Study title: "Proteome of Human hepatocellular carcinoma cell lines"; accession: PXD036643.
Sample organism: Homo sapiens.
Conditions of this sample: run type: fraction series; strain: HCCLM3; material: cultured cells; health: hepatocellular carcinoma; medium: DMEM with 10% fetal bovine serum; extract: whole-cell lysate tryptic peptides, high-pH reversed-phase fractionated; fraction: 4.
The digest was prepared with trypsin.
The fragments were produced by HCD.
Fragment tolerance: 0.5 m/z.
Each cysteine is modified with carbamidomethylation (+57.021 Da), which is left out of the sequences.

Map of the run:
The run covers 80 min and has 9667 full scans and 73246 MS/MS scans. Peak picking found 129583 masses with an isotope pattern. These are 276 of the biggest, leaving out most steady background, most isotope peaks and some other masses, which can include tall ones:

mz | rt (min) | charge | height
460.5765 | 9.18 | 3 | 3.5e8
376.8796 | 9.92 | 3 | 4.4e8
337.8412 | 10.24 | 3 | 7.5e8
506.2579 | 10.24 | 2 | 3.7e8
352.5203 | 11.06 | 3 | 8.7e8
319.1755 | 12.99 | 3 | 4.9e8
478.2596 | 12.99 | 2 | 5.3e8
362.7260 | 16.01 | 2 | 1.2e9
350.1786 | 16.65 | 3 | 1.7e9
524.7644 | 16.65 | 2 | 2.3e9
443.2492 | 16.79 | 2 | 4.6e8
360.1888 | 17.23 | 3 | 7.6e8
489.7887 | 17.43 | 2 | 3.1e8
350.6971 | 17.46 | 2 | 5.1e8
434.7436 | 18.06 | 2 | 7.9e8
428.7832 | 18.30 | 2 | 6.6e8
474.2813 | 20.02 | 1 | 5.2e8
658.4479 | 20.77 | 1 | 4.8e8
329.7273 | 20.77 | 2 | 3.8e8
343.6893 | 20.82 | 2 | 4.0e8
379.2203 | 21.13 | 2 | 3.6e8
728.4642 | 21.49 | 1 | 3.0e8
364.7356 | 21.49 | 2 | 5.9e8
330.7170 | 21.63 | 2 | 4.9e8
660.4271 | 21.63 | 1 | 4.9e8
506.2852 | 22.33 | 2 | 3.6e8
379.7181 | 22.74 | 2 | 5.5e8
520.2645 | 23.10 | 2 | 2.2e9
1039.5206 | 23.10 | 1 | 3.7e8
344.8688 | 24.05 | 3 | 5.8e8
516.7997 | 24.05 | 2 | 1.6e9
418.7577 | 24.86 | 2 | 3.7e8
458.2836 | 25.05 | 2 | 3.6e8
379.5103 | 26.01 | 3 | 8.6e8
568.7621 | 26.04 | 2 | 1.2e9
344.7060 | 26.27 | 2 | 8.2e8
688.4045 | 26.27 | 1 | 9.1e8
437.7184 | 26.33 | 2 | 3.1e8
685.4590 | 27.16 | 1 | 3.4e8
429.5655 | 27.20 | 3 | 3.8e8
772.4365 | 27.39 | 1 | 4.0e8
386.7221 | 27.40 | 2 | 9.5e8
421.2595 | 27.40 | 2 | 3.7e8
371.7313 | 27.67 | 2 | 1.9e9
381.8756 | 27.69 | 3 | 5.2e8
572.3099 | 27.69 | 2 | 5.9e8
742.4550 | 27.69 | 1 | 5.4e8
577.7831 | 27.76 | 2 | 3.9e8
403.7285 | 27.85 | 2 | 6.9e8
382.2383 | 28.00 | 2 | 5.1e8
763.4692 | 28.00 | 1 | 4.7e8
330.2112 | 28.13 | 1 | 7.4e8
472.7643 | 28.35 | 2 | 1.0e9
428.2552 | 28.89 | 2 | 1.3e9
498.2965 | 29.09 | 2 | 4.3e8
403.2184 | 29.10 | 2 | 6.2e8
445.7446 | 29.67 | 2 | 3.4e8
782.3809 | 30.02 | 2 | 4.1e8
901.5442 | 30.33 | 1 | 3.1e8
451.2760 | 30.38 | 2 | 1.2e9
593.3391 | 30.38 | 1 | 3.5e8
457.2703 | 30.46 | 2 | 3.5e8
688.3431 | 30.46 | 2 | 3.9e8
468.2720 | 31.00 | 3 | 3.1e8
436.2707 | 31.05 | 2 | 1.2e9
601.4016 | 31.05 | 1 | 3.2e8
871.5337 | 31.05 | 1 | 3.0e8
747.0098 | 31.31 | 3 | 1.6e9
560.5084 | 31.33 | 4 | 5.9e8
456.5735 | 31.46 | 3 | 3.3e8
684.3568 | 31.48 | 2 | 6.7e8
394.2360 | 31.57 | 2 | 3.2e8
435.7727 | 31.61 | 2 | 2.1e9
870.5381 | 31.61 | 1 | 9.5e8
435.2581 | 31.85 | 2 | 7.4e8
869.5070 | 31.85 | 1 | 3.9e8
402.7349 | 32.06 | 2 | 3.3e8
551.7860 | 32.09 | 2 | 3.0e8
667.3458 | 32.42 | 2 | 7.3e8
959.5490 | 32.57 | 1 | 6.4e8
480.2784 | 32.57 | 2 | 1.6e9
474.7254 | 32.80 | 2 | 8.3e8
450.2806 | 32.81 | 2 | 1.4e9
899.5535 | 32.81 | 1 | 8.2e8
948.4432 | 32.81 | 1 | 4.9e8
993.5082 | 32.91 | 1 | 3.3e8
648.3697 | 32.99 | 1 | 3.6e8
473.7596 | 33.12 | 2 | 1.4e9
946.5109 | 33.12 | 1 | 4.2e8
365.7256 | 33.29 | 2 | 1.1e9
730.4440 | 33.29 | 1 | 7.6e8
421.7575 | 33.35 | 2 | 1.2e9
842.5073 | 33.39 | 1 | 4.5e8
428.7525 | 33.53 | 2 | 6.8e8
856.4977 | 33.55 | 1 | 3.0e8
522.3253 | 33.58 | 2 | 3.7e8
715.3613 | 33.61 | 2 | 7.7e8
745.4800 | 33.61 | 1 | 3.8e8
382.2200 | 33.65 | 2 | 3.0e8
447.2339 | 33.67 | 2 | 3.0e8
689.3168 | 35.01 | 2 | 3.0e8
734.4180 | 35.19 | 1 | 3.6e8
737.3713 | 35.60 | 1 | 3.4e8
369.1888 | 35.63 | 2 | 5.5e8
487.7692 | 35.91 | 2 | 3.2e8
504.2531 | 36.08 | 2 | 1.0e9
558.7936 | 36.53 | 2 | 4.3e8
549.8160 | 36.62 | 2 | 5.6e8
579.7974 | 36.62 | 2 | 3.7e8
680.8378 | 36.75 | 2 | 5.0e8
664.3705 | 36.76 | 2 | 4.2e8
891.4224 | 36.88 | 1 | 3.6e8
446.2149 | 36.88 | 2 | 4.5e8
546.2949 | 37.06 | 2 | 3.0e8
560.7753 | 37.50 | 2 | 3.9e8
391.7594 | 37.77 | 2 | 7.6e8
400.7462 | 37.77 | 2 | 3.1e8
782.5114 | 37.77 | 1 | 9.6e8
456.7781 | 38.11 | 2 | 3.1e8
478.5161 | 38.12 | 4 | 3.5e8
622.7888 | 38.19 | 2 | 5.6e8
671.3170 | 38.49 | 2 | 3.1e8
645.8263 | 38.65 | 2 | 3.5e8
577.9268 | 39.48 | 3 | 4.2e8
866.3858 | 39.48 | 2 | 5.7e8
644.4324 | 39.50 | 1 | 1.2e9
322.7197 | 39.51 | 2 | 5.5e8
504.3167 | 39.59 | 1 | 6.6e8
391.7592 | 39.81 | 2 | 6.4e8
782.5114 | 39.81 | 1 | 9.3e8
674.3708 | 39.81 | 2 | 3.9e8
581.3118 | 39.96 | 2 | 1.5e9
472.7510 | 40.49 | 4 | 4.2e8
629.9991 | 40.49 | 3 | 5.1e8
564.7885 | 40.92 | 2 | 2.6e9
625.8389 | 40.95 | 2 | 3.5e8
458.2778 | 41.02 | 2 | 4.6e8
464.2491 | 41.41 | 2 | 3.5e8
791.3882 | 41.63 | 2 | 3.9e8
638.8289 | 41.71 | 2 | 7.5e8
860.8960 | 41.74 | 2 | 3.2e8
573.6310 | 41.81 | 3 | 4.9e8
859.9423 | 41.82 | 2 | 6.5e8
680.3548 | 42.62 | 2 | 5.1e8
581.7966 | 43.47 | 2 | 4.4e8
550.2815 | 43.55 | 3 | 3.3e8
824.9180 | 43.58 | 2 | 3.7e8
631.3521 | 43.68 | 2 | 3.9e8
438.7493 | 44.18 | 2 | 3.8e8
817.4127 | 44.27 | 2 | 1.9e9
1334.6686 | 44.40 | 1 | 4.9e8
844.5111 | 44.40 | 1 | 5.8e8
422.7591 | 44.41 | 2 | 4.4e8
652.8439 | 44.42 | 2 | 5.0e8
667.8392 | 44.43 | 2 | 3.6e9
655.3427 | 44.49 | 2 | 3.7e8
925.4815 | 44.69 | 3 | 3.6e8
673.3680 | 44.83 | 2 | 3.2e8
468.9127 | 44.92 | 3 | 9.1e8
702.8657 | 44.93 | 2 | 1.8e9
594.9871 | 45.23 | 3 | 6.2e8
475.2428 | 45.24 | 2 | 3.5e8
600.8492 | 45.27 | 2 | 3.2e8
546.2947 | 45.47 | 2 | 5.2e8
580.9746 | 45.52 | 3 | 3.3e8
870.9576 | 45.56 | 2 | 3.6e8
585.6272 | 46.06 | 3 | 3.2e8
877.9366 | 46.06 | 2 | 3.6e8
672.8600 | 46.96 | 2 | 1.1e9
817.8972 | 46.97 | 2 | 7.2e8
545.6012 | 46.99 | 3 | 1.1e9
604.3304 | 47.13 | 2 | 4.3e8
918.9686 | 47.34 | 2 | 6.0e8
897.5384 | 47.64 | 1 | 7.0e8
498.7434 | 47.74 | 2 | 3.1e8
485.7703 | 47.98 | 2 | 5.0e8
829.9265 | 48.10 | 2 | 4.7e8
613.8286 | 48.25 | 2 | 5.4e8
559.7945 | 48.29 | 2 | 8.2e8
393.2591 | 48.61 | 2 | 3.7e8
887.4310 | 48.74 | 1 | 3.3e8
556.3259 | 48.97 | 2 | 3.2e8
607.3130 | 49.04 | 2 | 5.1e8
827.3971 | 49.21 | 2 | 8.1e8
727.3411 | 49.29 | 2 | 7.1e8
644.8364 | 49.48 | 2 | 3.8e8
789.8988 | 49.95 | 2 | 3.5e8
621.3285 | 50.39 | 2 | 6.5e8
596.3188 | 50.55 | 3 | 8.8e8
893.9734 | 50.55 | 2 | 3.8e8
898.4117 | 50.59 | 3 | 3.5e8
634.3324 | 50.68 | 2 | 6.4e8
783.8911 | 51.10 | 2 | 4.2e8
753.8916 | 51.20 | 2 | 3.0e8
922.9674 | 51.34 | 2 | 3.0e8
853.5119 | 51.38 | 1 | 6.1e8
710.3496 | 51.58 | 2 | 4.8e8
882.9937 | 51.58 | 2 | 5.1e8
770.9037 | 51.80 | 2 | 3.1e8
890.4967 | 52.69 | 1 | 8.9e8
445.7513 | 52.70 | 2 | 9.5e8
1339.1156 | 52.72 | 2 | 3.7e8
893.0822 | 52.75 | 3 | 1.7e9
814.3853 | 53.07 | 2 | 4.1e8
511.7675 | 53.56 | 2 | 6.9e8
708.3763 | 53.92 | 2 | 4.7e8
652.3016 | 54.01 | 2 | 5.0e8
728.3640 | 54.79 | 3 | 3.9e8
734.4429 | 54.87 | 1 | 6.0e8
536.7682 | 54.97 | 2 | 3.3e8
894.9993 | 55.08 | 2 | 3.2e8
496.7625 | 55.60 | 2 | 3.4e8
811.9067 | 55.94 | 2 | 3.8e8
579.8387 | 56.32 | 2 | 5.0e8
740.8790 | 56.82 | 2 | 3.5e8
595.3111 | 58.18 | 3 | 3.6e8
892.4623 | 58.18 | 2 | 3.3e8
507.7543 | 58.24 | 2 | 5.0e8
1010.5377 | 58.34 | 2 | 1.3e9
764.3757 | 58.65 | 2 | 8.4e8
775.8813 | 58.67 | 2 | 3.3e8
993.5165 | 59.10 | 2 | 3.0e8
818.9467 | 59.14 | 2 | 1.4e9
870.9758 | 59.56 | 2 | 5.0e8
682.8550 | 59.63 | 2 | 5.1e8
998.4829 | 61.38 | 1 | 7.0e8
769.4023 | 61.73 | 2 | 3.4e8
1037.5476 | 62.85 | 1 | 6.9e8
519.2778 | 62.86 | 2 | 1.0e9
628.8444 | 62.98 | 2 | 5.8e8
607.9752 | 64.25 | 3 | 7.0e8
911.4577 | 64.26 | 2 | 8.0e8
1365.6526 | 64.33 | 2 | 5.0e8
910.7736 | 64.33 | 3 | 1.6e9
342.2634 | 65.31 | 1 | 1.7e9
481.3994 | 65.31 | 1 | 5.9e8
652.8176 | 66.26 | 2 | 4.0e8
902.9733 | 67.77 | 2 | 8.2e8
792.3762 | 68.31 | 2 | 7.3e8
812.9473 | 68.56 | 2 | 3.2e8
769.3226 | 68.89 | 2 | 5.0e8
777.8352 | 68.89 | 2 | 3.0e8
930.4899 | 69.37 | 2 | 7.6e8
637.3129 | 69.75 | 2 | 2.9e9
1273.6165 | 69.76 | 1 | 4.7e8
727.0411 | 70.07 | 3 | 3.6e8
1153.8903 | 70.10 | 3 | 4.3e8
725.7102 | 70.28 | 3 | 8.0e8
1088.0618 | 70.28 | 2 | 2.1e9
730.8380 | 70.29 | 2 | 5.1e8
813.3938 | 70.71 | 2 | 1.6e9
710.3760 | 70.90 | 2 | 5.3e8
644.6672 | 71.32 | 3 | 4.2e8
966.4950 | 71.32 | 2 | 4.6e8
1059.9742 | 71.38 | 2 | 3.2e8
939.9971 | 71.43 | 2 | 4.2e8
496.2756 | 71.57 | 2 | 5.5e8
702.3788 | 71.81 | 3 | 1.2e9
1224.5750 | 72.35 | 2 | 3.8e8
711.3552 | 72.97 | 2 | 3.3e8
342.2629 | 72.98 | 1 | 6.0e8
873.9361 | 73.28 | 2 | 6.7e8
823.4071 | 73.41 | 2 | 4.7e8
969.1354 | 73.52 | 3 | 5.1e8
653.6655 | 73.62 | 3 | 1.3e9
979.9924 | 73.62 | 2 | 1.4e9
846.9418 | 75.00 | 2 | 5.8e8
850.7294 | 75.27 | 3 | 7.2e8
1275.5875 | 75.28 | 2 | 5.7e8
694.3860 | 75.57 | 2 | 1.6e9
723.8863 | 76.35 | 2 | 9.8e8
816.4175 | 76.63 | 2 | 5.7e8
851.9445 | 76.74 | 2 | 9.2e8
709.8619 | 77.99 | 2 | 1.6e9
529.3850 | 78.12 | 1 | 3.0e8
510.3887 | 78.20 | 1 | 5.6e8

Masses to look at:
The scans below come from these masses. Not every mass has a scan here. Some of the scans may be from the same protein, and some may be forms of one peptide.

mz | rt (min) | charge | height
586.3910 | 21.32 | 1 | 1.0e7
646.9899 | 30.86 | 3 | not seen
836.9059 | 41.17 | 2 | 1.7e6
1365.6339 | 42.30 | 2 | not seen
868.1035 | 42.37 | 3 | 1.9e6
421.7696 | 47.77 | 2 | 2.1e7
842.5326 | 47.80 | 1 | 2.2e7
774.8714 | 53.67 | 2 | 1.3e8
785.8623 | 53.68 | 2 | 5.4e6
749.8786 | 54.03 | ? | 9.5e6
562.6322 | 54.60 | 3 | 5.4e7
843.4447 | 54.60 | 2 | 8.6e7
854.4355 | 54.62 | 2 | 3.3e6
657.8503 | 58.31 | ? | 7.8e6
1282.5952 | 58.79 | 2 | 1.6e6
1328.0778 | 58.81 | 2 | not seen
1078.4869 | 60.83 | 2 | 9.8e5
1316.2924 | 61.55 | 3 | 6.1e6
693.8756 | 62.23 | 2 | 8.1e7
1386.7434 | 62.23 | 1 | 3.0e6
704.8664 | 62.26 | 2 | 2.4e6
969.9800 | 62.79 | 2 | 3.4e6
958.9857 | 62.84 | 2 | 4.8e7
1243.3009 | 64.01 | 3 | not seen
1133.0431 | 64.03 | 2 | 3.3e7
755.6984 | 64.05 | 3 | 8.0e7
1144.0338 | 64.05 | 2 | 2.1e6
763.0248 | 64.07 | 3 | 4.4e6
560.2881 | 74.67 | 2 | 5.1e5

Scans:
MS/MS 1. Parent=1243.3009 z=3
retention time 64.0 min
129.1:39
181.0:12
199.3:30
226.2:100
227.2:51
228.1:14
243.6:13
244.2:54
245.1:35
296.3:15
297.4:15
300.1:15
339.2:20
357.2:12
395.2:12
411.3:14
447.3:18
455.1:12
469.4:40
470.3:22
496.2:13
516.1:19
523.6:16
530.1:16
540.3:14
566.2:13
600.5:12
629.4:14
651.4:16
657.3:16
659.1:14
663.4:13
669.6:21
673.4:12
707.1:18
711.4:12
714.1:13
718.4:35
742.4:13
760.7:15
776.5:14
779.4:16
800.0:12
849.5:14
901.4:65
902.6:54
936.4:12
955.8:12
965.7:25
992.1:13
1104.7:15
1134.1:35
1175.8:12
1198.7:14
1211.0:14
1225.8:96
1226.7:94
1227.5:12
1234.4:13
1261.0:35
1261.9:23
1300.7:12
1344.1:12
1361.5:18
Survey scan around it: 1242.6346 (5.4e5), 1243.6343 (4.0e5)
Fragment ions:
- 849.5: y8
- 244.2: b4++
- 600.5: b5 +I
- 1234.4: b11
Match: LEEDINSSMTNSTAASRPPVTLRLVVPATQCGSLI
Chance of being right: 45%
Could also be: something else, 55%

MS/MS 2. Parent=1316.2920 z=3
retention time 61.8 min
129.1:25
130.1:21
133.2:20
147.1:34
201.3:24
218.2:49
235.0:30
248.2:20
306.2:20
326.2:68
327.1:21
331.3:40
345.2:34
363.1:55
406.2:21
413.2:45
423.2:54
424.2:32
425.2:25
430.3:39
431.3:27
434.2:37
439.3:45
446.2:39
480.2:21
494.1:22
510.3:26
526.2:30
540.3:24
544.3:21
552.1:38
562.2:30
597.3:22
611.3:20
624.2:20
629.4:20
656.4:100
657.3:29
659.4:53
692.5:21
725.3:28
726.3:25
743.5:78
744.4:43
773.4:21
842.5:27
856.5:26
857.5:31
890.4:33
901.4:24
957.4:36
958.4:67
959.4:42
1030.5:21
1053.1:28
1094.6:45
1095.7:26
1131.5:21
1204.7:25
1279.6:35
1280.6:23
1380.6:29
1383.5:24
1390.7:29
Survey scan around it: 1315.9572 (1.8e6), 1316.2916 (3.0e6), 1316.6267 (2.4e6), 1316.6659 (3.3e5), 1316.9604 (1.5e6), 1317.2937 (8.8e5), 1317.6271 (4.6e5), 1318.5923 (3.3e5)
Fragment ions:
- 147.1: y1 +K
- 218.2: y2 +A
- 331.3: y3 +L
- 446.2: y4 +D
- 656.4: y6 +PL
- 743.5: y7 +S
- 856.5: y8 +I
- 957.4: y9 +T
- 1094.6: y10 +H
- 1279.6: y12 +GQ
- 248.2: b2 +CS
- 363.1: b3 +D
- 434.2: b4 +A
- 562.2: b6 +AG
- 725.3: b7 +Y
- 480.2: b9++ +PH
- 1030.5: b10 +A
- 1131.5: b11 +T
- 1383.5: b13 +HD
- 692.5: b13++
- 890.4: b17++
- 1053.1: b20++ +PLD
- 129.1: y1-H2O
- 1390.7: y13-NH3
- 345.2: b3-H2O
- 1204.7: y11-H2O or b23-H2O++
- 657.3: y6 M+1
- 744.4: y7 M+1
- 1095.7: y10 M+1
- 1280.6: y12 M+1
Match: CSDAAGYPHATHDLEGPPLDAYSIQGQHTISPLDLAK as its M+1 isotope
Chance of being right: 90%
Could also be: none

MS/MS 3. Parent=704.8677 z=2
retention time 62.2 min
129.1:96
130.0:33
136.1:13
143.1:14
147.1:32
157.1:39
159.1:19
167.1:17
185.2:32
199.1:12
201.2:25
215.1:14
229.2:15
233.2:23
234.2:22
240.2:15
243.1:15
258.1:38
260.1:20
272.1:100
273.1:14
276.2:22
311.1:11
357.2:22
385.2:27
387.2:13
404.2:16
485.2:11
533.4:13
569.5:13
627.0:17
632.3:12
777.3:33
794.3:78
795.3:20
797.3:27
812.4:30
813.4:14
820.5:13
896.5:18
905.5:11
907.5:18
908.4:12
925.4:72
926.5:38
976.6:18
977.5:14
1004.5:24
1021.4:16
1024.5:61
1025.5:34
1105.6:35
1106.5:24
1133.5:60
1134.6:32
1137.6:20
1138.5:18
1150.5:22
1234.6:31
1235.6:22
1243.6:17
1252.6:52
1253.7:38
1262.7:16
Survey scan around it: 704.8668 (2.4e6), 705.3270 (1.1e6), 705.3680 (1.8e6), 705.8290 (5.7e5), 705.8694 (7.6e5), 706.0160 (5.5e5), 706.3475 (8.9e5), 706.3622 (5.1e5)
Fragment ions: -
Match: no peptide assigned

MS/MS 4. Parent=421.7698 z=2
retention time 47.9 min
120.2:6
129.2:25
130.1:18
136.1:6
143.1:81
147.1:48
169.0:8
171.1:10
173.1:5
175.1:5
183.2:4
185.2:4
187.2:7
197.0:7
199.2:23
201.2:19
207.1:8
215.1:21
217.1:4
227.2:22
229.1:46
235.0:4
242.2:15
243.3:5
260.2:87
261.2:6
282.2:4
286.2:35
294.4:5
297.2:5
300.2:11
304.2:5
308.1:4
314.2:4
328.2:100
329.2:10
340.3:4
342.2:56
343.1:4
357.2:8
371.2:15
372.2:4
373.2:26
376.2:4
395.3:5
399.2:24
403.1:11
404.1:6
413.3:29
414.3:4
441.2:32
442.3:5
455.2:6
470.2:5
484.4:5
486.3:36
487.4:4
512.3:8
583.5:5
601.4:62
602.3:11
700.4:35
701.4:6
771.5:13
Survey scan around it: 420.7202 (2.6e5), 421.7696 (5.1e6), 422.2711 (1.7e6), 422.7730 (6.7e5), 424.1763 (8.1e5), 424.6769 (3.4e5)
Fragment ions:
- 147.1: y1 +K
- 260.2: y2 +I
- 373.2: y3 +I
- 486.3: y4 +L
- 601.4: y5 +D
- 700.4: y6 +V
- 771.5: y7 +A
- 143.1: b2 +AA
- 242.2: b3 +V
- 357.2: b4 +D
- 470.2: b5 +L
- 129.2: y1-H2O
- 487.4: y4 M+1
- 602.3: y5 M+1
- 701.4: y6 M+1
Match: AAVDLIIK
Chance of being right: 99%
Could also be: none

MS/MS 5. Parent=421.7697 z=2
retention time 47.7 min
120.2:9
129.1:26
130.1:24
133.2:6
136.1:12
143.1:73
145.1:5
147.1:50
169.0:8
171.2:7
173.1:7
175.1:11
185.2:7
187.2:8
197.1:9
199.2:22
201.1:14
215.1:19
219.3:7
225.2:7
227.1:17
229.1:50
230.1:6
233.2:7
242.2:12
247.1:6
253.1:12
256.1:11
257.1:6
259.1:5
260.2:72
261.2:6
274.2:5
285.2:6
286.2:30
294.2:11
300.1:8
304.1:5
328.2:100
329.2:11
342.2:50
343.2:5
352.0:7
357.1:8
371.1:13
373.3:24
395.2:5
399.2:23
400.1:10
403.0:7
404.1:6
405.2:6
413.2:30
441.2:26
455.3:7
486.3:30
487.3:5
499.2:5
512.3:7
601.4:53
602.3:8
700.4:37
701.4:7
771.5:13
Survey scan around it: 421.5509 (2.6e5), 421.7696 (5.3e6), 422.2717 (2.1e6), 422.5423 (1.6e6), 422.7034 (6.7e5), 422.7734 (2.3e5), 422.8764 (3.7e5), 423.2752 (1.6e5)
The same precursor as scan 4 and at about the same time. Recurring here: scan 4's b4, y1, y2, y3, y4, y5, y6 and y7.
Fragment ions:
- 147.1: y1 +K
- 260.2: y2 +I
- 373.3: y3 +I
- 486.3: y4 +L
- 601.4: y5 +D
- 700.4: y6 +V
- 771.5: y7 +A
- 143.1: b2 +AA
- 242.2: b3 +V
- 357.1: b4 +D
- 129.1: y1-H2O
- 487.3: y4 M+1
- 602.3: y5 M+1
- 701.4: y6 M+1
Match: AAVDLIIK
Chance of being right: 99%
Could also be: none

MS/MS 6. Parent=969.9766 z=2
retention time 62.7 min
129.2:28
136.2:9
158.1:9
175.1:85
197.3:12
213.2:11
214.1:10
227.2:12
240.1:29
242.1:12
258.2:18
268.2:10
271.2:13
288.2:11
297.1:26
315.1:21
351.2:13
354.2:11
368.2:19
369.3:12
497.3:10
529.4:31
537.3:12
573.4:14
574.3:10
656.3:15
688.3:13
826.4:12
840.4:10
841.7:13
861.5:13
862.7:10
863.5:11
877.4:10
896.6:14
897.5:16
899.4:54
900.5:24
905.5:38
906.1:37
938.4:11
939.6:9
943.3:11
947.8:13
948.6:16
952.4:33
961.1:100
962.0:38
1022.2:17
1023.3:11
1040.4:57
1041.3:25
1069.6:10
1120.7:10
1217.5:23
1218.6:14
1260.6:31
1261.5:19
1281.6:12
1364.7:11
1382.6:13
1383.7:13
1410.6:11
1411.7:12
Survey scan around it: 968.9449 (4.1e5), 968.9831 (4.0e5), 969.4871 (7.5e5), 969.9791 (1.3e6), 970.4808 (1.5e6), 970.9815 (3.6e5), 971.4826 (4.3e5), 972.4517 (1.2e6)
Fragment ions:
- 175.1: y1 +R
- 288.2: y2 +I
- 529.4: y4 +QL
- 899.4: y7 +IQE
- 905.5: y16++
- 258.2: b2 +EQ
- 315.1: b3 +G
- 1040.4: b10
- 1281.6: b12 +IQ
- 1410.6: b13 +E
- 158.1: y1-NH3
- 271.2: y2-NH3
- 1260.6: y11-NH3
- 240.1: b2-H2O
- 297.1: b3-H2O
- 497.3: b5-H2O
- 961.1: precursor-H2O++
- 900.5: y7 M+1
- 1041.3: b10 M+1
- 1261.5: y11-NH3 M+1
Match: EQGVTFPSGDIQEQLIR with a sodium ion in place of a proton (+21.982 Da) (unlocalised)
Chance of being right: 90%
Could also be: none

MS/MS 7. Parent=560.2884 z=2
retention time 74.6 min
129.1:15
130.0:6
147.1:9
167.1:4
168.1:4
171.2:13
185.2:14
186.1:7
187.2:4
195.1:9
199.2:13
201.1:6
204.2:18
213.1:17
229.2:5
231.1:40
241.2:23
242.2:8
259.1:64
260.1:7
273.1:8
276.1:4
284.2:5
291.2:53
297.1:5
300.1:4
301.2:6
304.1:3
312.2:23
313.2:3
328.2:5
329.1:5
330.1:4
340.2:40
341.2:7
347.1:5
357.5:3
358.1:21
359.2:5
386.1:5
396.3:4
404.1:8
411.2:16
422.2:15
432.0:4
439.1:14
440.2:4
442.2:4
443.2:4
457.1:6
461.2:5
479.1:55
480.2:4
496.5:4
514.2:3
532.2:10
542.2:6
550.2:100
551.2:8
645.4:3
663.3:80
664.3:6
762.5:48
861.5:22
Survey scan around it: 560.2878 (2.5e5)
Fragment ions:
- 147.1: y1 +K
- 204.2: y2 +G
- 291.2: y3 +S
- 422.2: y4 +M
- 479.1: y5 +G
- 550.2: y6 +A
- 663.3: y7 +I
- 762.5: y8 +V
- 861.5: y9 +V
- 259.1: b2 +EE
- 358.1: b3 +V
- 129.1: y1-H2O
- 273.1: y3-H2O
- 404.1: y4-H2O
- 461.2: y5-H2O
- 532.2: y6-H2O
- 645.4: y7-H2O
- 241.2: b2-H2O
- 340.2: b3-H2O
- 439.1: b4-H2O
- 231.1: a2
- 359.2: b3 M+1
- 480.2: y5 M+1
- 551.2: y6 M+1
- 664.3: y7 M+1
Match: EEVVIAGMSGK
Chance of being right: 99%
Could also be: none

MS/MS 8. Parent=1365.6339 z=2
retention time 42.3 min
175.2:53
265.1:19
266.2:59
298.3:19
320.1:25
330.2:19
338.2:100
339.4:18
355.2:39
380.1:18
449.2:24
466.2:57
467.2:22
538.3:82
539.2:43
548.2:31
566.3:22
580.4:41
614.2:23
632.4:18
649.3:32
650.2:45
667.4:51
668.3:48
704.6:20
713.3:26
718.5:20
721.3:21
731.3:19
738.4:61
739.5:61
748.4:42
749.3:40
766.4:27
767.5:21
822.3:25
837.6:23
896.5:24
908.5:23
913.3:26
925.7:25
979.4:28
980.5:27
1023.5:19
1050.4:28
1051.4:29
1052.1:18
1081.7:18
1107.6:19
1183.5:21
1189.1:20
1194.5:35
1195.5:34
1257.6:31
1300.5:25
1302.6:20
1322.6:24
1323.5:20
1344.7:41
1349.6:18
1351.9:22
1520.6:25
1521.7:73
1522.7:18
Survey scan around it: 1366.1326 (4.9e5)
Fragment ions:
- 175.2: y1 +R
- 538.3: y4 +SFE
- 738.4: y6 +AE
- 837.6: y7 +V
- 908.5: y8 +A
- 979.4: y9 +A
- 1107.6: y10 +Q
- 1194.5: y11 +S
- 1322.6: y12 +Q
- 1520.6: y14 +PT
- 338.2: b3 +TVH
- 466.2: b4 +Q
- 580.4: b5 +N
- 766.4: b7 +SV
- 913.3: b8 +F
- 1050.4: b9 +H
- 721.3: y6-NH3
- 320.1: b3-H2O
- 449.2: b4-NH3
- 649.3: b6-H2O
- 748.4: b7-H2O
- 896.5: b8-NH3
- 650.2: b6-NH3 or y5-NH3
- 667.4: y5 or b6
- 467.2: b4 M+1
- 1323.5: y12 M+1
Match: TVHQNSVFHCPTQSQAAVAESFER
Chance of being right: 99%
Could also be: none

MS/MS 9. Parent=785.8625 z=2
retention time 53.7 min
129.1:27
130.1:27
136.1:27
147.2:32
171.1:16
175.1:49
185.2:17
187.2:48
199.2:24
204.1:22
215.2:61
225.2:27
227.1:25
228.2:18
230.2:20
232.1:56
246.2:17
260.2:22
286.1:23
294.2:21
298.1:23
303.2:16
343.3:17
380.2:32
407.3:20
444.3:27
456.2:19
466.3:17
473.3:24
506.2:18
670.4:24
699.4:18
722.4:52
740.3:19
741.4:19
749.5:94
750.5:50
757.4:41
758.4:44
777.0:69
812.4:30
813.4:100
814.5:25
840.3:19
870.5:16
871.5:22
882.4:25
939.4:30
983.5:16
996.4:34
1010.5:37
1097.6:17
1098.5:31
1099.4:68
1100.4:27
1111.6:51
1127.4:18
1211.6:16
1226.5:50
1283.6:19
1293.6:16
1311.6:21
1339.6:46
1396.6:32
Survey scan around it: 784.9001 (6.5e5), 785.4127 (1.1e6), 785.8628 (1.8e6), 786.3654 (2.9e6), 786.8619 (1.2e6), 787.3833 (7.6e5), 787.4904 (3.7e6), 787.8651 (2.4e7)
Fragment ions:
- 147.2: y1 +K
- 260.2: y2 +L
- 444.3: y4 +PS
- 840.3: y7 +E[Cation:Na]NM
- 939.4: y8 +V
- 1010.5: y9 +A
- 506.2: y9++
- 1111.6: y10 +T
- 1226.5: y11 +D
- 1339.6: y12 +L
- 670.4: y12++
- 232.1: b2 +AC
- 882.4: b8
- 996.4: b9 +N
- 1127.4: b10 +M
- 1311.6: b12 +PS
- 129.1: y1-H2O
- 1293.6: b12-H2O
- 204.1: a2
- 777.0: precursor-H2O++
Match: ACLDTAVENMPSLK + a sodium ion in place of a proton (+21.982 Da) (site open)
Chance of being right: 90%
Could also be: none

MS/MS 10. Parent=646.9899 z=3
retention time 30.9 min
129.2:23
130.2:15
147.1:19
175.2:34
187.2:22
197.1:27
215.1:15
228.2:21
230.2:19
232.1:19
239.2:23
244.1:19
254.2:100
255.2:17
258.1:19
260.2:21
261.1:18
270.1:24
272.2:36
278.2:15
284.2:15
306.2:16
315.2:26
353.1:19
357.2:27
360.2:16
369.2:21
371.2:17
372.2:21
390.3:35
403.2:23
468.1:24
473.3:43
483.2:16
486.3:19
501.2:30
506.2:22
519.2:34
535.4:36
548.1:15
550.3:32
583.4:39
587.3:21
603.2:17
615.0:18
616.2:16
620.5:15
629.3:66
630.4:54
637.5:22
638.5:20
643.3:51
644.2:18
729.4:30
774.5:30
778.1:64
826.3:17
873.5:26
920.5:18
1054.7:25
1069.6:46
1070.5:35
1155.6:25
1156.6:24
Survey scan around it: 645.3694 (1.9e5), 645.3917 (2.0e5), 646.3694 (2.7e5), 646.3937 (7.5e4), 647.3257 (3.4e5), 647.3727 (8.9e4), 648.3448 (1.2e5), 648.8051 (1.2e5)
Fragment ions:
- 175.2: y1 +R
- 232.1: y2 +G
- 369.2: y3 +H
- 506.2: y4 +H
- 774.5: y6 +MH
- 873.5: y7 +V
- 1069.6: y9 +PV
- 535.4: y9++
- 729.4: y13++
- 778.1: y14++ +P
- 519.2: y14+++
- 272.2: b3 +LTG
- 583.4: b12++
- 197.1: b2-H2O
- 187.2: a2
- 244.1: a3
- 215.1: b2 or y2-NH3
- 643.3: y5 or y11++
- 1070.5: y9 M+1
Match: LTGLPGDESPVVMHHHGR
Chance of being right: 99%
Could also be: none

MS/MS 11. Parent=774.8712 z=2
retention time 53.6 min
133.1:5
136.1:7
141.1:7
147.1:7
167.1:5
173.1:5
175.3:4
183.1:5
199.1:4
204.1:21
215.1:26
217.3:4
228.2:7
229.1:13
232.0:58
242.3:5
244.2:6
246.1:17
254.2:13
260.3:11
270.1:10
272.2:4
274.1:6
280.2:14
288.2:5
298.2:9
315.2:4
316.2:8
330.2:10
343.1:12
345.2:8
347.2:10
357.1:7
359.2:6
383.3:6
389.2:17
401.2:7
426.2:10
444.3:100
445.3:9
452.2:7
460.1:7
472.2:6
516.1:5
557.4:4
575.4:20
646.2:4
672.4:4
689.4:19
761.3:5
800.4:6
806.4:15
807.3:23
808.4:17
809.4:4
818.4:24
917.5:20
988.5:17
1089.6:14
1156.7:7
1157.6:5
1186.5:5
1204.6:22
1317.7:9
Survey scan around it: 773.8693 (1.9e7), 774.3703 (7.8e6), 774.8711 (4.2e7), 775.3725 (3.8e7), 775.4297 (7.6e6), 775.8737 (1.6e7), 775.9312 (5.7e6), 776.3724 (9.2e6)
Against scan 9, this peptide measures about 21.98 Da lighter. Recurring here: that scan's b2, y1, y2 and y4. Moved by the same mass: that scan's y7 to 818.4, y8 to 917.5, y9 to 988.5, y10 to 1089.6, y11 to 1204.6.
Fragment ions:
- 147.1: y1 +K
- 260.3: y2 +L
- 347.2: y3 +S
- 444.3: y4 +P
- 575.4: y5 +M
- 689.4: y6 +N
- 818.4: y7 +E
- 917.5: y8 +V
- 988.5: y9 +A
- 1089.6: y10 +T
- 1204.6: y11 +D
- 1317.7: y12 +L
- 232.0: b2 +AC
- 345.2: b3 +L
- 460.1: b4 +D
- 242.3: y2-H2O
- 330.2: y3-NH3
- 426.2: y4-H2O
- 557.4: y5-H2O
- 672.4: y6-NH3
- 800.4: y7-H2O
- 215.1: b2-NH3
- 204.1: a2
- 445.3: y4 M+1
Match: ACLDTAVENMPSLK
Chance of being right: 99%
Could also be: none

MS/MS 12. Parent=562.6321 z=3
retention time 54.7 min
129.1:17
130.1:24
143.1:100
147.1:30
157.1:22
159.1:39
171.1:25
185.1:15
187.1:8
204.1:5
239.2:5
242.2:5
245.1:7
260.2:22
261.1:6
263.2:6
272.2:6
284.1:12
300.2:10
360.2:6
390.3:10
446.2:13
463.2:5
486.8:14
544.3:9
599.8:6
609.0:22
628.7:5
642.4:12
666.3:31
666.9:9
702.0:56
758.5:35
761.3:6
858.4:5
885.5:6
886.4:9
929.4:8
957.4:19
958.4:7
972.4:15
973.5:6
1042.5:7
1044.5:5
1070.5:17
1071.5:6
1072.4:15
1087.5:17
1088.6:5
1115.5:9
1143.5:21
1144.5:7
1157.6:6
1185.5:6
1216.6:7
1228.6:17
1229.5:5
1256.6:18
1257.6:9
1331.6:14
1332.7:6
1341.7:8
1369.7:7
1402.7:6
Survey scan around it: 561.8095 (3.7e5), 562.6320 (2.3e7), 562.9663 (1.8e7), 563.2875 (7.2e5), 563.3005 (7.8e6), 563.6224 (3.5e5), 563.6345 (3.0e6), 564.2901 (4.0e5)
Fragment ions:
- 147.1: y1 +K
- 260.2: y2 +L
- 446.2: y3 +W
- 642.4: y5 +PV
- 885.5: y7 +SR
- 972.4: y8 +S
- 486.8: y8++
- 1087.5: y9 +D
- 544.3: y9++
- 1216.6: y10 +E
- 609.0: y10++
- 1331.6: y11 +D
- 666.3: y11++
- 1402.7: y12 +A
- 702.0: y12++
- 758.5: y13++ +L
- 171.1: b2 +GI
- 284.1: b3 +L
- 300.2: b6++ +ADE
- 1044.5: b10
- 129.1: y1-H2O
- 130.1: y1-NH3
- 242.2: y2-H2O
- 1070.5: y9-NH3
- 599.8: y10-H2O++
- 761.3: b14-H2O++
- 143.1: a2
- 159.1: immonium W
- 973.5: y8 M+1
- 1071.5: y9-NH3 M+1
- 1088.6: y9 M+1
- 1332.7: y11 M+1
Match: GILADEDSSRPVWLK
Chance of being right: 99%
Could also be: none

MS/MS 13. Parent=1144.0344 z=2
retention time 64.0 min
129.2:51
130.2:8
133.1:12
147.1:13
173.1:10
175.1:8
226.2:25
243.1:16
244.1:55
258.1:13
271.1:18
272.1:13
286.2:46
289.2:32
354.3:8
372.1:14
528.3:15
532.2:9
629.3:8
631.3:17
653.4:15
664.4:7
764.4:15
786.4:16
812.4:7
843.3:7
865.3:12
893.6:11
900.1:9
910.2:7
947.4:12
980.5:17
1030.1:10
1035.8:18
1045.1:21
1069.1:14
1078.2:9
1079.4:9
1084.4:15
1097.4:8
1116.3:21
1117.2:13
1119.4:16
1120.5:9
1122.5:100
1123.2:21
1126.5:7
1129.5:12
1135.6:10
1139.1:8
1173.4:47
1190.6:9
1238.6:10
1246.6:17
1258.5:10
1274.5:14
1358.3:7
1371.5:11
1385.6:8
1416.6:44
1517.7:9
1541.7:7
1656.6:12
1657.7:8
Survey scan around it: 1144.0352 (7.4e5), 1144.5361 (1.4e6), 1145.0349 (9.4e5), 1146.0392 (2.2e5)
Fragment ions:
- 147.1: y1 +K
- 244.1: y2 +P
- 372.1: y3 +K
- 631.3: y5 +VC
- 812.4: y13++
- 173.1: b2 +DG
- 286.2: b3 +L
- 664.4: b6 +LE[Cation:Na]N
- 893.6: b8 +QT
- 1119.4: b10 +PE
- 1541.7: b13 +FFQ
- 1656.6: b14 +D
- 129.2: y1-H2O
- 226.2: y2-H2O
- 354.3: y3-H2O
- 258.1: a3
- 764.4: a7
- 865.3: a8
- 1385.6: a12
- 532.2: y4 or b5-H2O
- 1120.5: b10 M+1
- 1657.7: b14 M+1
Match: DGLLENQTPEFFQDVCKPK and a sodium ion in place of a proton (+21.982 Da), position not fixed by the fragments
Chance of being right: 90%
Could also be: none

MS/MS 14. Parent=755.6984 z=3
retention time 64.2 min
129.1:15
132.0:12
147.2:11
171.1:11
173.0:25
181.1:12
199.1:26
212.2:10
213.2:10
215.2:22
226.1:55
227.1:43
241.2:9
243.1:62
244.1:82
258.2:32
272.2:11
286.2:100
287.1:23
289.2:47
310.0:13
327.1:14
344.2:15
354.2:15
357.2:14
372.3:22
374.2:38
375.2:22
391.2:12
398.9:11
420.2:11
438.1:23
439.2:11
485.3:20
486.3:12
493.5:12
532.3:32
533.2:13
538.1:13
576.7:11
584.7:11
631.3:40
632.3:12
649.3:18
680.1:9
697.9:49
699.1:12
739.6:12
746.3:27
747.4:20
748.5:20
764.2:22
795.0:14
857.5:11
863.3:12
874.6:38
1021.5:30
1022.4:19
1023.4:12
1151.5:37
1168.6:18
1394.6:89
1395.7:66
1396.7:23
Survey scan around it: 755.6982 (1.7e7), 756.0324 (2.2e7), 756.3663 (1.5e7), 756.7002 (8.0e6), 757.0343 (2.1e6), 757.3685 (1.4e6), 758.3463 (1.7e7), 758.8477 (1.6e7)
Relative to scan 13, the neutral mass is about 21.98 Da lighter. Recurring here: scan 13's b2, b3, y1, y2, y3 and y5.
Fragment ions:
- 147.2: y1 +K
- 244.1: y2 +P
- 372.3: y3 +K
- 532.3: y4 +C
- 631.3: y5 +V
- 746.3: y6 +D
- 374.2: y6++
- 874.6: y7 +Q
- 1021.5: y8 +F
- 1168.6: y9 +F
- 584.7: y9++
- 649.3: y10++ +E
- 1394.6: y11 +P
- 697.9: y11++
- 748.5: y12++ +T
- 173.0: b2 +DG
- 286.2: b3 +L
- 129.1: y1-H2O
- 226.1: y2-H2O
- 354.2: y3-H2O
- 857.5: y7-NH3
- 1151.5: y9-NH3
- 258.2: a3
- 533.2: y4 M+1
- 632.3: y5 M+1
- 1022.4: y8 M+1
- 1395.7: y11 M+1
Match: DGLLENQTPEFFQDVCKPK
Chance of being right: 99%
Could also be: none

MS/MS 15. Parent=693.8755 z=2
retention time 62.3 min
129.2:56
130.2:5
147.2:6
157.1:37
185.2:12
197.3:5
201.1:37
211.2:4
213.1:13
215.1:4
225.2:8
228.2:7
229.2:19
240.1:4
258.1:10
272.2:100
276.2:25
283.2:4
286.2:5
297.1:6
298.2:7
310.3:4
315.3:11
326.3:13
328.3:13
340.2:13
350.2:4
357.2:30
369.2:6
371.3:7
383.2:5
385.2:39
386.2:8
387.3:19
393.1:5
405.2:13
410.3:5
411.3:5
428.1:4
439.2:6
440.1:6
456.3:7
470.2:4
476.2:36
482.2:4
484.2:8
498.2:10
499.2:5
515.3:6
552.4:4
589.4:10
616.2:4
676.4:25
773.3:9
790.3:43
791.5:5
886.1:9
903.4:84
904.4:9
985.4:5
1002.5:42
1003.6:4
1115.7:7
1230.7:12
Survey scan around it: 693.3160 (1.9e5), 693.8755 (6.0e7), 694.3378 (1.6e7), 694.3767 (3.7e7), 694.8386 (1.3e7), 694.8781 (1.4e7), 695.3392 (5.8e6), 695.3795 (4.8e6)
Fragment ions:
- 147.2: y1 +K
- 276.2: y2 +E
- 405.2: y3 +E
- 476.2: y4 +A
- 589.4: y5 +L
- 676.4: y6 +S
- 790.3: y7 +N
- 903.4: y8 +L
- 1002.5: y9 +V
- 1115.7: y10 +L
- 1230.7: y11 +D
- 157.1: b2 +GV
- 272.2: b3 +D
- 385.2: b4 +L
- 484.2: b5 +V
- 258.1: y2-H2O
- 773.3: y7-NH3
- 985.4: y9-NH3
- 129.2: a2
- 357.2: a4
- 456.3: a5
- 386.2: b4 M+1
- 791.5: y7 M+1
- 904.4: y8 M+1
- 1003.6: y9 M+1
Match: GVDLVLNSLAEEK
Chance of being right: 99%
Could also be: none

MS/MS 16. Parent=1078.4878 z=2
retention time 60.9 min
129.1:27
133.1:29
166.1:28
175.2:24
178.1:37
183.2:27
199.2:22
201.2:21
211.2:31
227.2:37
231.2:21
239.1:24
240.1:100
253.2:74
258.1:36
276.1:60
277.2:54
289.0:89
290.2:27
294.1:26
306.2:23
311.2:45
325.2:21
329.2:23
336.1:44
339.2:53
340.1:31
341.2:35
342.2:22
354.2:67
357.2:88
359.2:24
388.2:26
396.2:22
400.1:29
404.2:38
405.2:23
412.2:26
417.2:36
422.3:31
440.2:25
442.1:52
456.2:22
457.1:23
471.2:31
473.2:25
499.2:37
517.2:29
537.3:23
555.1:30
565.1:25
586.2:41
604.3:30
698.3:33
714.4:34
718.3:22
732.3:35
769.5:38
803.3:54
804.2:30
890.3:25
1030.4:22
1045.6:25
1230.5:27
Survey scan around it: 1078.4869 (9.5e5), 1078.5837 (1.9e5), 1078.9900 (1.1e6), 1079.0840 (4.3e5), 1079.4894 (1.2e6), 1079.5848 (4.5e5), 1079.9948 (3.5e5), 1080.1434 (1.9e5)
Fragment ions:
- 166.1: y1 +F
- 294.1: y2 +Q
- 422.3: y3 +Q
- 253.2: b2 +DH
- 354.2: b3 +T
- 517.2: b4 +Y
- 604.3: b5 +S
- 732.3: b6 +Q
- 803.3: b7 +A
- 890.3: b8 +S
- 276.1: y2-H2O
- 404.2: y3-H2O
- 336.1: b3-H2O
- 499.2: b4-H2O
- 586.2: b5-H2O
- 714.4: b6-H2O
- 1030.4: b10-H2O
- 1230.5: b12-H2O
- 804.2: b7 M+1
Match: DHTYSQASTGLSVGGICQQF
Chance of being right: 99%
Could also be: none

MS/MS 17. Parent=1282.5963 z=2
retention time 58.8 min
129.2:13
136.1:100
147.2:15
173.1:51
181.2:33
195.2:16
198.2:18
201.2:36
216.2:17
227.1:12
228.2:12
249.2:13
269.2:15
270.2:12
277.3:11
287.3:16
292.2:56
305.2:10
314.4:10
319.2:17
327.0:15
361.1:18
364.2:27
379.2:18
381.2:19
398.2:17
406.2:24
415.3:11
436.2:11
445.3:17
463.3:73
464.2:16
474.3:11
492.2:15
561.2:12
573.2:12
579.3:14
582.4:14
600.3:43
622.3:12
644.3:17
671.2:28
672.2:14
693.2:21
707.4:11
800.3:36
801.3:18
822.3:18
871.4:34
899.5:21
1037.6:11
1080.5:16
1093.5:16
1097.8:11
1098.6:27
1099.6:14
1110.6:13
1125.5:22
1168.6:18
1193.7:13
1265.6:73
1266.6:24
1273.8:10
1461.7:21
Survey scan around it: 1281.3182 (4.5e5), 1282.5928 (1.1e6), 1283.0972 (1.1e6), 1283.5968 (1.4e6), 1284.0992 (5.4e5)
Fragment ions:
- 147.2: y1 +K
- 305.2: y3 +GT
- 406.2: y4 +T
- 463.3: y5 +G
- 600.3: y6 +H
- 671.2: y7 +A
- 822.3: y8 +E[Cation:Na]
- 1098.6: y10 +YI
- 1461.7: y13 +SFE
- 201.2: b2 +SL
- 364.2: b3 +Y
- 492.2: b4 +Q
- 579.3: b5 +S
- 707.4: b7 +AG
- 129.2: y1-H2O
- 445.3: y5-H2O
- 582.4: y6-H2O
- 474.3: b4-H2O
- 173.1: a2
- 622.3: a6
- 1080.5: y10-H2O or b20++
- 1273.8: precursor-H2O++
- 136.1: immonium Y
- 464.2: y5 M+1
- 672.2: y7 M+1
- 1099.6: y10 M+1
Match: SLYQSAGVAPESFEYIEAHGTGTK with a sodium ion in place of a proton (+21.982 Da) (unlocalised)
Chance of being right: 90%
Could also be: none

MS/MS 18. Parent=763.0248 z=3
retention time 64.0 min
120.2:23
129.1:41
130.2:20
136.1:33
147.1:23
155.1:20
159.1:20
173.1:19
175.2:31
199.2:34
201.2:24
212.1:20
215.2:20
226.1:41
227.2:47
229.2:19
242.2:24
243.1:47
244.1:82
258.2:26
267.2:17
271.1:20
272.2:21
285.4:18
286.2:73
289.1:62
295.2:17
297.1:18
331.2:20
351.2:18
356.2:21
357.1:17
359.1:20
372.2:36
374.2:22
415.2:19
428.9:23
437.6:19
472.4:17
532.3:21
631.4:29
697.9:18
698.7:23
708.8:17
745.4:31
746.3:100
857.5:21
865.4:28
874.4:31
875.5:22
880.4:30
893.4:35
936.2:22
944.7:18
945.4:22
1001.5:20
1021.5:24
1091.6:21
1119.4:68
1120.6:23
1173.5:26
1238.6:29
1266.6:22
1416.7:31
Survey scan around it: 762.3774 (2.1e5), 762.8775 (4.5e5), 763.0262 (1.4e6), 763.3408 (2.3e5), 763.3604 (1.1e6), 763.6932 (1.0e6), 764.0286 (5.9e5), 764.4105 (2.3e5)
Same neutral mass as scan 13, at another charge and at about the same time. Shared peaks include that scan's b2, b3, b8, b10, y1, y2, y3 and y5.
Fragment ions:
- 147.1: y1 +K
- 244.1: y2 +P
- 372.2: y3 +K
- 532.3: y4 +C
- 631.4: y5 +V
- 746.3: y6 +D
- 874.4: y7 +Q
- 1021.5: y8 +F
- 697.9: y11++ +PEF
- 945.4: y15++
- 1001.5: y16++ +L
- 173.1: b2 +DG
- 286.2: b3 +L
- 893.4: b8
- 1119.4: b10 +PE
- 1266.6: b11 +F
- 129.1: y1-H2O
- 226.1: y2-H2O
- 857.5: y7-NH3
- 258.2: a3
- 120.2: immonium F
- 875.5: y7 M+1
- 1120.6: b10 M+1
Match: DGLLENQTPEFFQDVCKPK + a sodium ion in place of a proton (+21.982 Da) (site open)
Chance of being right: 90%
Could also be: none

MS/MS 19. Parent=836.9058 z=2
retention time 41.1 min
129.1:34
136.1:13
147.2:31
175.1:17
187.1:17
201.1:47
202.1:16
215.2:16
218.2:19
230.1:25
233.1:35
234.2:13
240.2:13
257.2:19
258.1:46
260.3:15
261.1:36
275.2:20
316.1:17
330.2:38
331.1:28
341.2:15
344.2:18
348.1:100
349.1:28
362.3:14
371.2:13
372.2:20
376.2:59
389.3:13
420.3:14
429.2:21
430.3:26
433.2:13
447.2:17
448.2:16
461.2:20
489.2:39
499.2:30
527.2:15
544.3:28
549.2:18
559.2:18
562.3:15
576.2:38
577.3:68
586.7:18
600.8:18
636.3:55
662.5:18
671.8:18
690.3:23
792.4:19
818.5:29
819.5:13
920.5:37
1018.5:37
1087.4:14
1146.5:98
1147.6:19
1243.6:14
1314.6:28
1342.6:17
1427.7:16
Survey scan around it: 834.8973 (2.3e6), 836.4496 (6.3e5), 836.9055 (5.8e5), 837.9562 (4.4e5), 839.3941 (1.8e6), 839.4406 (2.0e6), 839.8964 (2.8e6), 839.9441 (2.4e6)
Fragment ions: -
Match: unidentified

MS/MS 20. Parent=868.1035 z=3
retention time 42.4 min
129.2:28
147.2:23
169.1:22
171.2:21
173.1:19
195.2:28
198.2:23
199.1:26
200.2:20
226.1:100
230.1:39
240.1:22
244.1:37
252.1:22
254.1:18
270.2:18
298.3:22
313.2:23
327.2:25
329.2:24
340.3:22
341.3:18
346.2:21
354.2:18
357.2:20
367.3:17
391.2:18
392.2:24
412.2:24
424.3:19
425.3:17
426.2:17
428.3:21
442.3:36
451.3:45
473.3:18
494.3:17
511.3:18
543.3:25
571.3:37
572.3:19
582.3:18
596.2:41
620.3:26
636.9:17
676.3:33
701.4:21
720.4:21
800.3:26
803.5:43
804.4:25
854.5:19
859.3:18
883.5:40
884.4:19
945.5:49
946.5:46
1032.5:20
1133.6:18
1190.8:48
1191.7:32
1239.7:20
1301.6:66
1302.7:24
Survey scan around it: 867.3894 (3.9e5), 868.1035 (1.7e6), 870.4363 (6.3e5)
Fragment ions: -
Match: not identified

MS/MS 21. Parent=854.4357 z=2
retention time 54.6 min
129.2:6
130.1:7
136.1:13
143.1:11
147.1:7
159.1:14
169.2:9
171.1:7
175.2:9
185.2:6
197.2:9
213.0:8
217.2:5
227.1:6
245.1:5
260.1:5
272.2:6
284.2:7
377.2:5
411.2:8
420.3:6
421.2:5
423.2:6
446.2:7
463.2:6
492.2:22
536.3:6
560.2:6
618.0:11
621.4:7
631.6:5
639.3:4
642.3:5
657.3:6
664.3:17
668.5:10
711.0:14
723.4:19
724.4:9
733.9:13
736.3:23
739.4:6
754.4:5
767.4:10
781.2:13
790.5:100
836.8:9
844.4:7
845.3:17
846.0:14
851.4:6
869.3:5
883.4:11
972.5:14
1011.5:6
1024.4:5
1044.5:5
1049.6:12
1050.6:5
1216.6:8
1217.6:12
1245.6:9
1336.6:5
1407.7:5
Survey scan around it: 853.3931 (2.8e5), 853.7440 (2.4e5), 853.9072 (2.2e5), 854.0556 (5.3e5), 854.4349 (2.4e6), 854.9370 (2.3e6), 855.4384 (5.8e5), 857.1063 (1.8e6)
Against scan 12, this peptide measures about 21.98 Da heavier. Recurring here: scan 12's b2, b3, y1, y2, y3, y5, y8 and y10.
Fragment ions:
- 147.1: y1 +K
- 260.1: y2 +L
- 446.2: y3 +W
- 642.3: y5 +PV
- 972.5: y8 +SSR
- 1216.6: y10 +ED
- 171.1: b2 +GI
- 284.2: b3 +L
- 492.2: b5 +AD[Cation:Na]
- 621.4: b6 +E
- 736.3: b7 +D
- 129.2: y1-H2O
- 130.1: y1-NH3
- 1336.6: y11-NH3
- 668.5: y11-H2O++
- 1407.7: y12-NH3
- 1245.6: b12-NH3
- 143.1: a2
- 845.3: precursor-H2O++
- 159.1: immonium W
Match: GILADEDSSRPVWLK plus a sodium ion in place of a proton (+21.982 Da), site not determined
Chance of being right: 90%
Could also be: none

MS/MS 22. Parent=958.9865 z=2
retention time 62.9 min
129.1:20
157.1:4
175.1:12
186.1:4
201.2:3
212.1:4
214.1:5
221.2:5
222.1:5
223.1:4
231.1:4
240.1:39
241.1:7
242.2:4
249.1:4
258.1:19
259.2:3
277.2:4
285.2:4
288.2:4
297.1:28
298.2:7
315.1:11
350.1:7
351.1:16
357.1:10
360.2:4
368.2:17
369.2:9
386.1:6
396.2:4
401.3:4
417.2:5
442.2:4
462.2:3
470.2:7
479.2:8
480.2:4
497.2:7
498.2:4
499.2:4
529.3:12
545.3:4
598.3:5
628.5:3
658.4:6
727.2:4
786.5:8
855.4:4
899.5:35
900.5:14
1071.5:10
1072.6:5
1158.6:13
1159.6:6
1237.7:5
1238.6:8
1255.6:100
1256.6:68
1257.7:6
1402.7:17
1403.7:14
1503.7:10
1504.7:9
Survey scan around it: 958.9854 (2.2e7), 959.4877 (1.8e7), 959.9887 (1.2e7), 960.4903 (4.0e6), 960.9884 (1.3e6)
Compared with scan 6, this peptide measures about 21.98 Da lighter. Recurring here: that scan's b2, b3, y1, y2, y4 and y7.
Fragment ions:
- 175.1: y1 +R
- 288.2: y2 +I
- 401.3: y3 +L
- 529.3: y4 +Q
- 658.4: y5 +E
- 786.5: y6 +Q
- 899.5: y7 +I
- 1071.5: y9 +GD
- 1158.6: y10 +S
- 1255.6: y11 +P
- 628.5: y11++
- 1402.7: y12 +F
- 1503.7: y13 +T
- 258.1: b2 +EQ
- 315.1: b3 +G
- 157.1: y1-H2O
- 1237.7: y11-H2O
- 1238.6: y11-NH3
- 240.1: b2-H2O
- 297.1: b3-H2O
- 396.2: b4-H2O
- 497.2: b5-H2O
- 386.1: a4
- 900.5: y7 M+1
- 1072.6: y9 M+1
- 1159.6: y10 M+1
- 1256.6: y11 M+1
- 1403.7: y12 M+1
- 1504.7: y13 M+1
Match: EQGVTFPSGDIQEQLIR
Chance of being right: 99%
Could also be: none

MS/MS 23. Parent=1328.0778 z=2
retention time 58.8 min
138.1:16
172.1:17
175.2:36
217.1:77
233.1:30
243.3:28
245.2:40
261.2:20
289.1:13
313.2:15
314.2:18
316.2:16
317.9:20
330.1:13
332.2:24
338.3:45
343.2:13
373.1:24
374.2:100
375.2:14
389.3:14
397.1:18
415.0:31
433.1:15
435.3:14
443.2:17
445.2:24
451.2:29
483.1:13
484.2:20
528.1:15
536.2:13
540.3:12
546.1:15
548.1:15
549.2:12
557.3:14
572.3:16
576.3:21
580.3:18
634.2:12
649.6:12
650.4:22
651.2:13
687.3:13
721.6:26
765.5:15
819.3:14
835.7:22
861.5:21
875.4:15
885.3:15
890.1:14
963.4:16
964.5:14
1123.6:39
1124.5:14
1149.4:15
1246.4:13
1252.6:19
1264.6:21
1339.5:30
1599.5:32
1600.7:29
Fragment ions:
- 175.2: y1 +R
- 338.3: y2 +Y
- 451.2: y3 +I
- 650.4: y5 +AQ
- 721.6: y6 +A
- 835.7: y7 +N
- 963.4: y8 +Q
- 1123.6: y9 +C
- 1252.6: y10 +E
- 1339.5: y11 +S
- 1599.5: y13 +PY
- 245.2: b2 +ML
- 374.2: b3 +E
- 576.3: b5 +MA
- 433.1: y3-H2O
- 875.4: b8-H2O
- 217.1: a2
- 375.2: b3 M+1
- 1124.5: y9 M+1
Match: MLEMATSEYPYSECQNAAQIYR
Chance of being right: 99%
Could also be: none

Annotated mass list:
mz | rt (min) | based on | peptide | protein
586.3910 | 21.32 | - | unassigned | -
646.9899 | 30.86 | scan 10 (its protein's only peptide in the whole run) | LTGLPGDESPVVMHHHGR | AP4M1 (rests on one peptide)
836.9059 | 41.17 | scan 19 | unassigned | -
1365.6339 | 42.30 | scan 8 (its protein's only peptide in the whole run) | TVHQNSVFHCPTQSQAAVAESFER | KYAT1 (rests on one peptide)
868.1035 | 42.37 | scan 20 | unassigned | -
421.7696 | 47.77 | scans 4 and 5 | AAVDLIIK | FASN
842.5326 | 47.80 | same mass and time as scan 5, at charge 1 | AAVDLIIK | FASN
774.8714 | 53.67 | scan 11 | ACLDTAVENMPSLK | FASN
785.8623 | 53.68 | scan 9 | ACLDTAVENMPSLK with a sodium ion in place of a proton (+21.982 Da) (unlocalised) | FASN
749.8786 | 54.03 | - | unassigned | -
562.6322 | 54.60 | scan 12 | GILADEDSSRPVWLK | FASN
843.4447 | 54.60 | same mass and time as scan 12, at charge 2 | GILADEDSSRPVWLK | FASN
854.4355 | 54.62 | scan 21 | GILADEDSSRPVWLK and a sodium ion in place of a proton (+21.982 Da), position not fixed by the fragments | FASN
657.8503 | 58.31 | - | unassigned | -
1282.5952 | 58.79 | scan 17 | SLYQSAGVAPESFEYIEAHGTGTK with a sodium ion in place of a proton (+21.982 Da) (unlocalised) | FASN
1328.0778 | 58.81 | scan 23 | MLEMATSEYPYSECQNAAQIYR | WNK1 (or a close relative)
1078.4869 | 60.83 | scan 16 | DHTYSQASTGLSVGGICQQF | FOXRED1
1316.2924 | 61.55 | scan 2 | CSDAAGYPHATHDLEGPPLDAYSIQGQHTISPLDLAK as its M+1 isotope | PCBP1
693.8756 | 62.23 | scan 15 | GVDLVLNSLAEEK | FASN
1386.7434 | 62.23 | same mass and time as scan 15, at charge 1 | GVDLVLNSLAEEK | FASN
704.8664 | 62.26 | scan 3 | unassigned | -
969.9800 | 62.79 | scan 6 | EQGVTFPSGDIQEQLIR and a sodium ion in place of a proton (+21.982 Da), position not fixed by the fragments | FASN
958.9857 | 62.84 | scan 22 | EQGVTFPSGDIQEQLIR | FASN
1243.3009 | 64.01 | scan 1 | LEEDINSSMTNSTAASRPPVTLRLVVPATQCGSLI (only a guess) | PCBP1, if the peptide is right
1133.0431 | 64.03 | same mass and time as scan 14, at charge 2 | DGLLENQTPEFFQDVCKPK | FASN
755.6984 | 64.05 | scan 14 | DGLLENQTPEFFQDVCKPK | FASN
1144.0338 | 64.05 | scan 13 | DGLLENQTPEFFQDVCKPK with a sodium ion in place of a proton (+21.982 Da); the site is not settled | FASN
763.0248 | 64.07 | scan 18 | DGLLENQTPEFFQDVCKPK with a sodium ion in place of a proton (+21.982 Da); the site is not settled | FASN
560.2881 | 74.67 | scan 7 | EEVVIAGMSGK | FASN

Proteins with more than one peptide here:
- Scans 4, 5, 6, 7, 9, 11, 12, 13, 14, 15, 17, 18, 21 and 22: 8 peptides of Fatty acid synthase (FASN, P49327). These scans cover residues 2-12, 258-298, 1226-1239, 1430-1444, 1740-1752, 1977-1995 and 2399-2406 of its 2511 residues.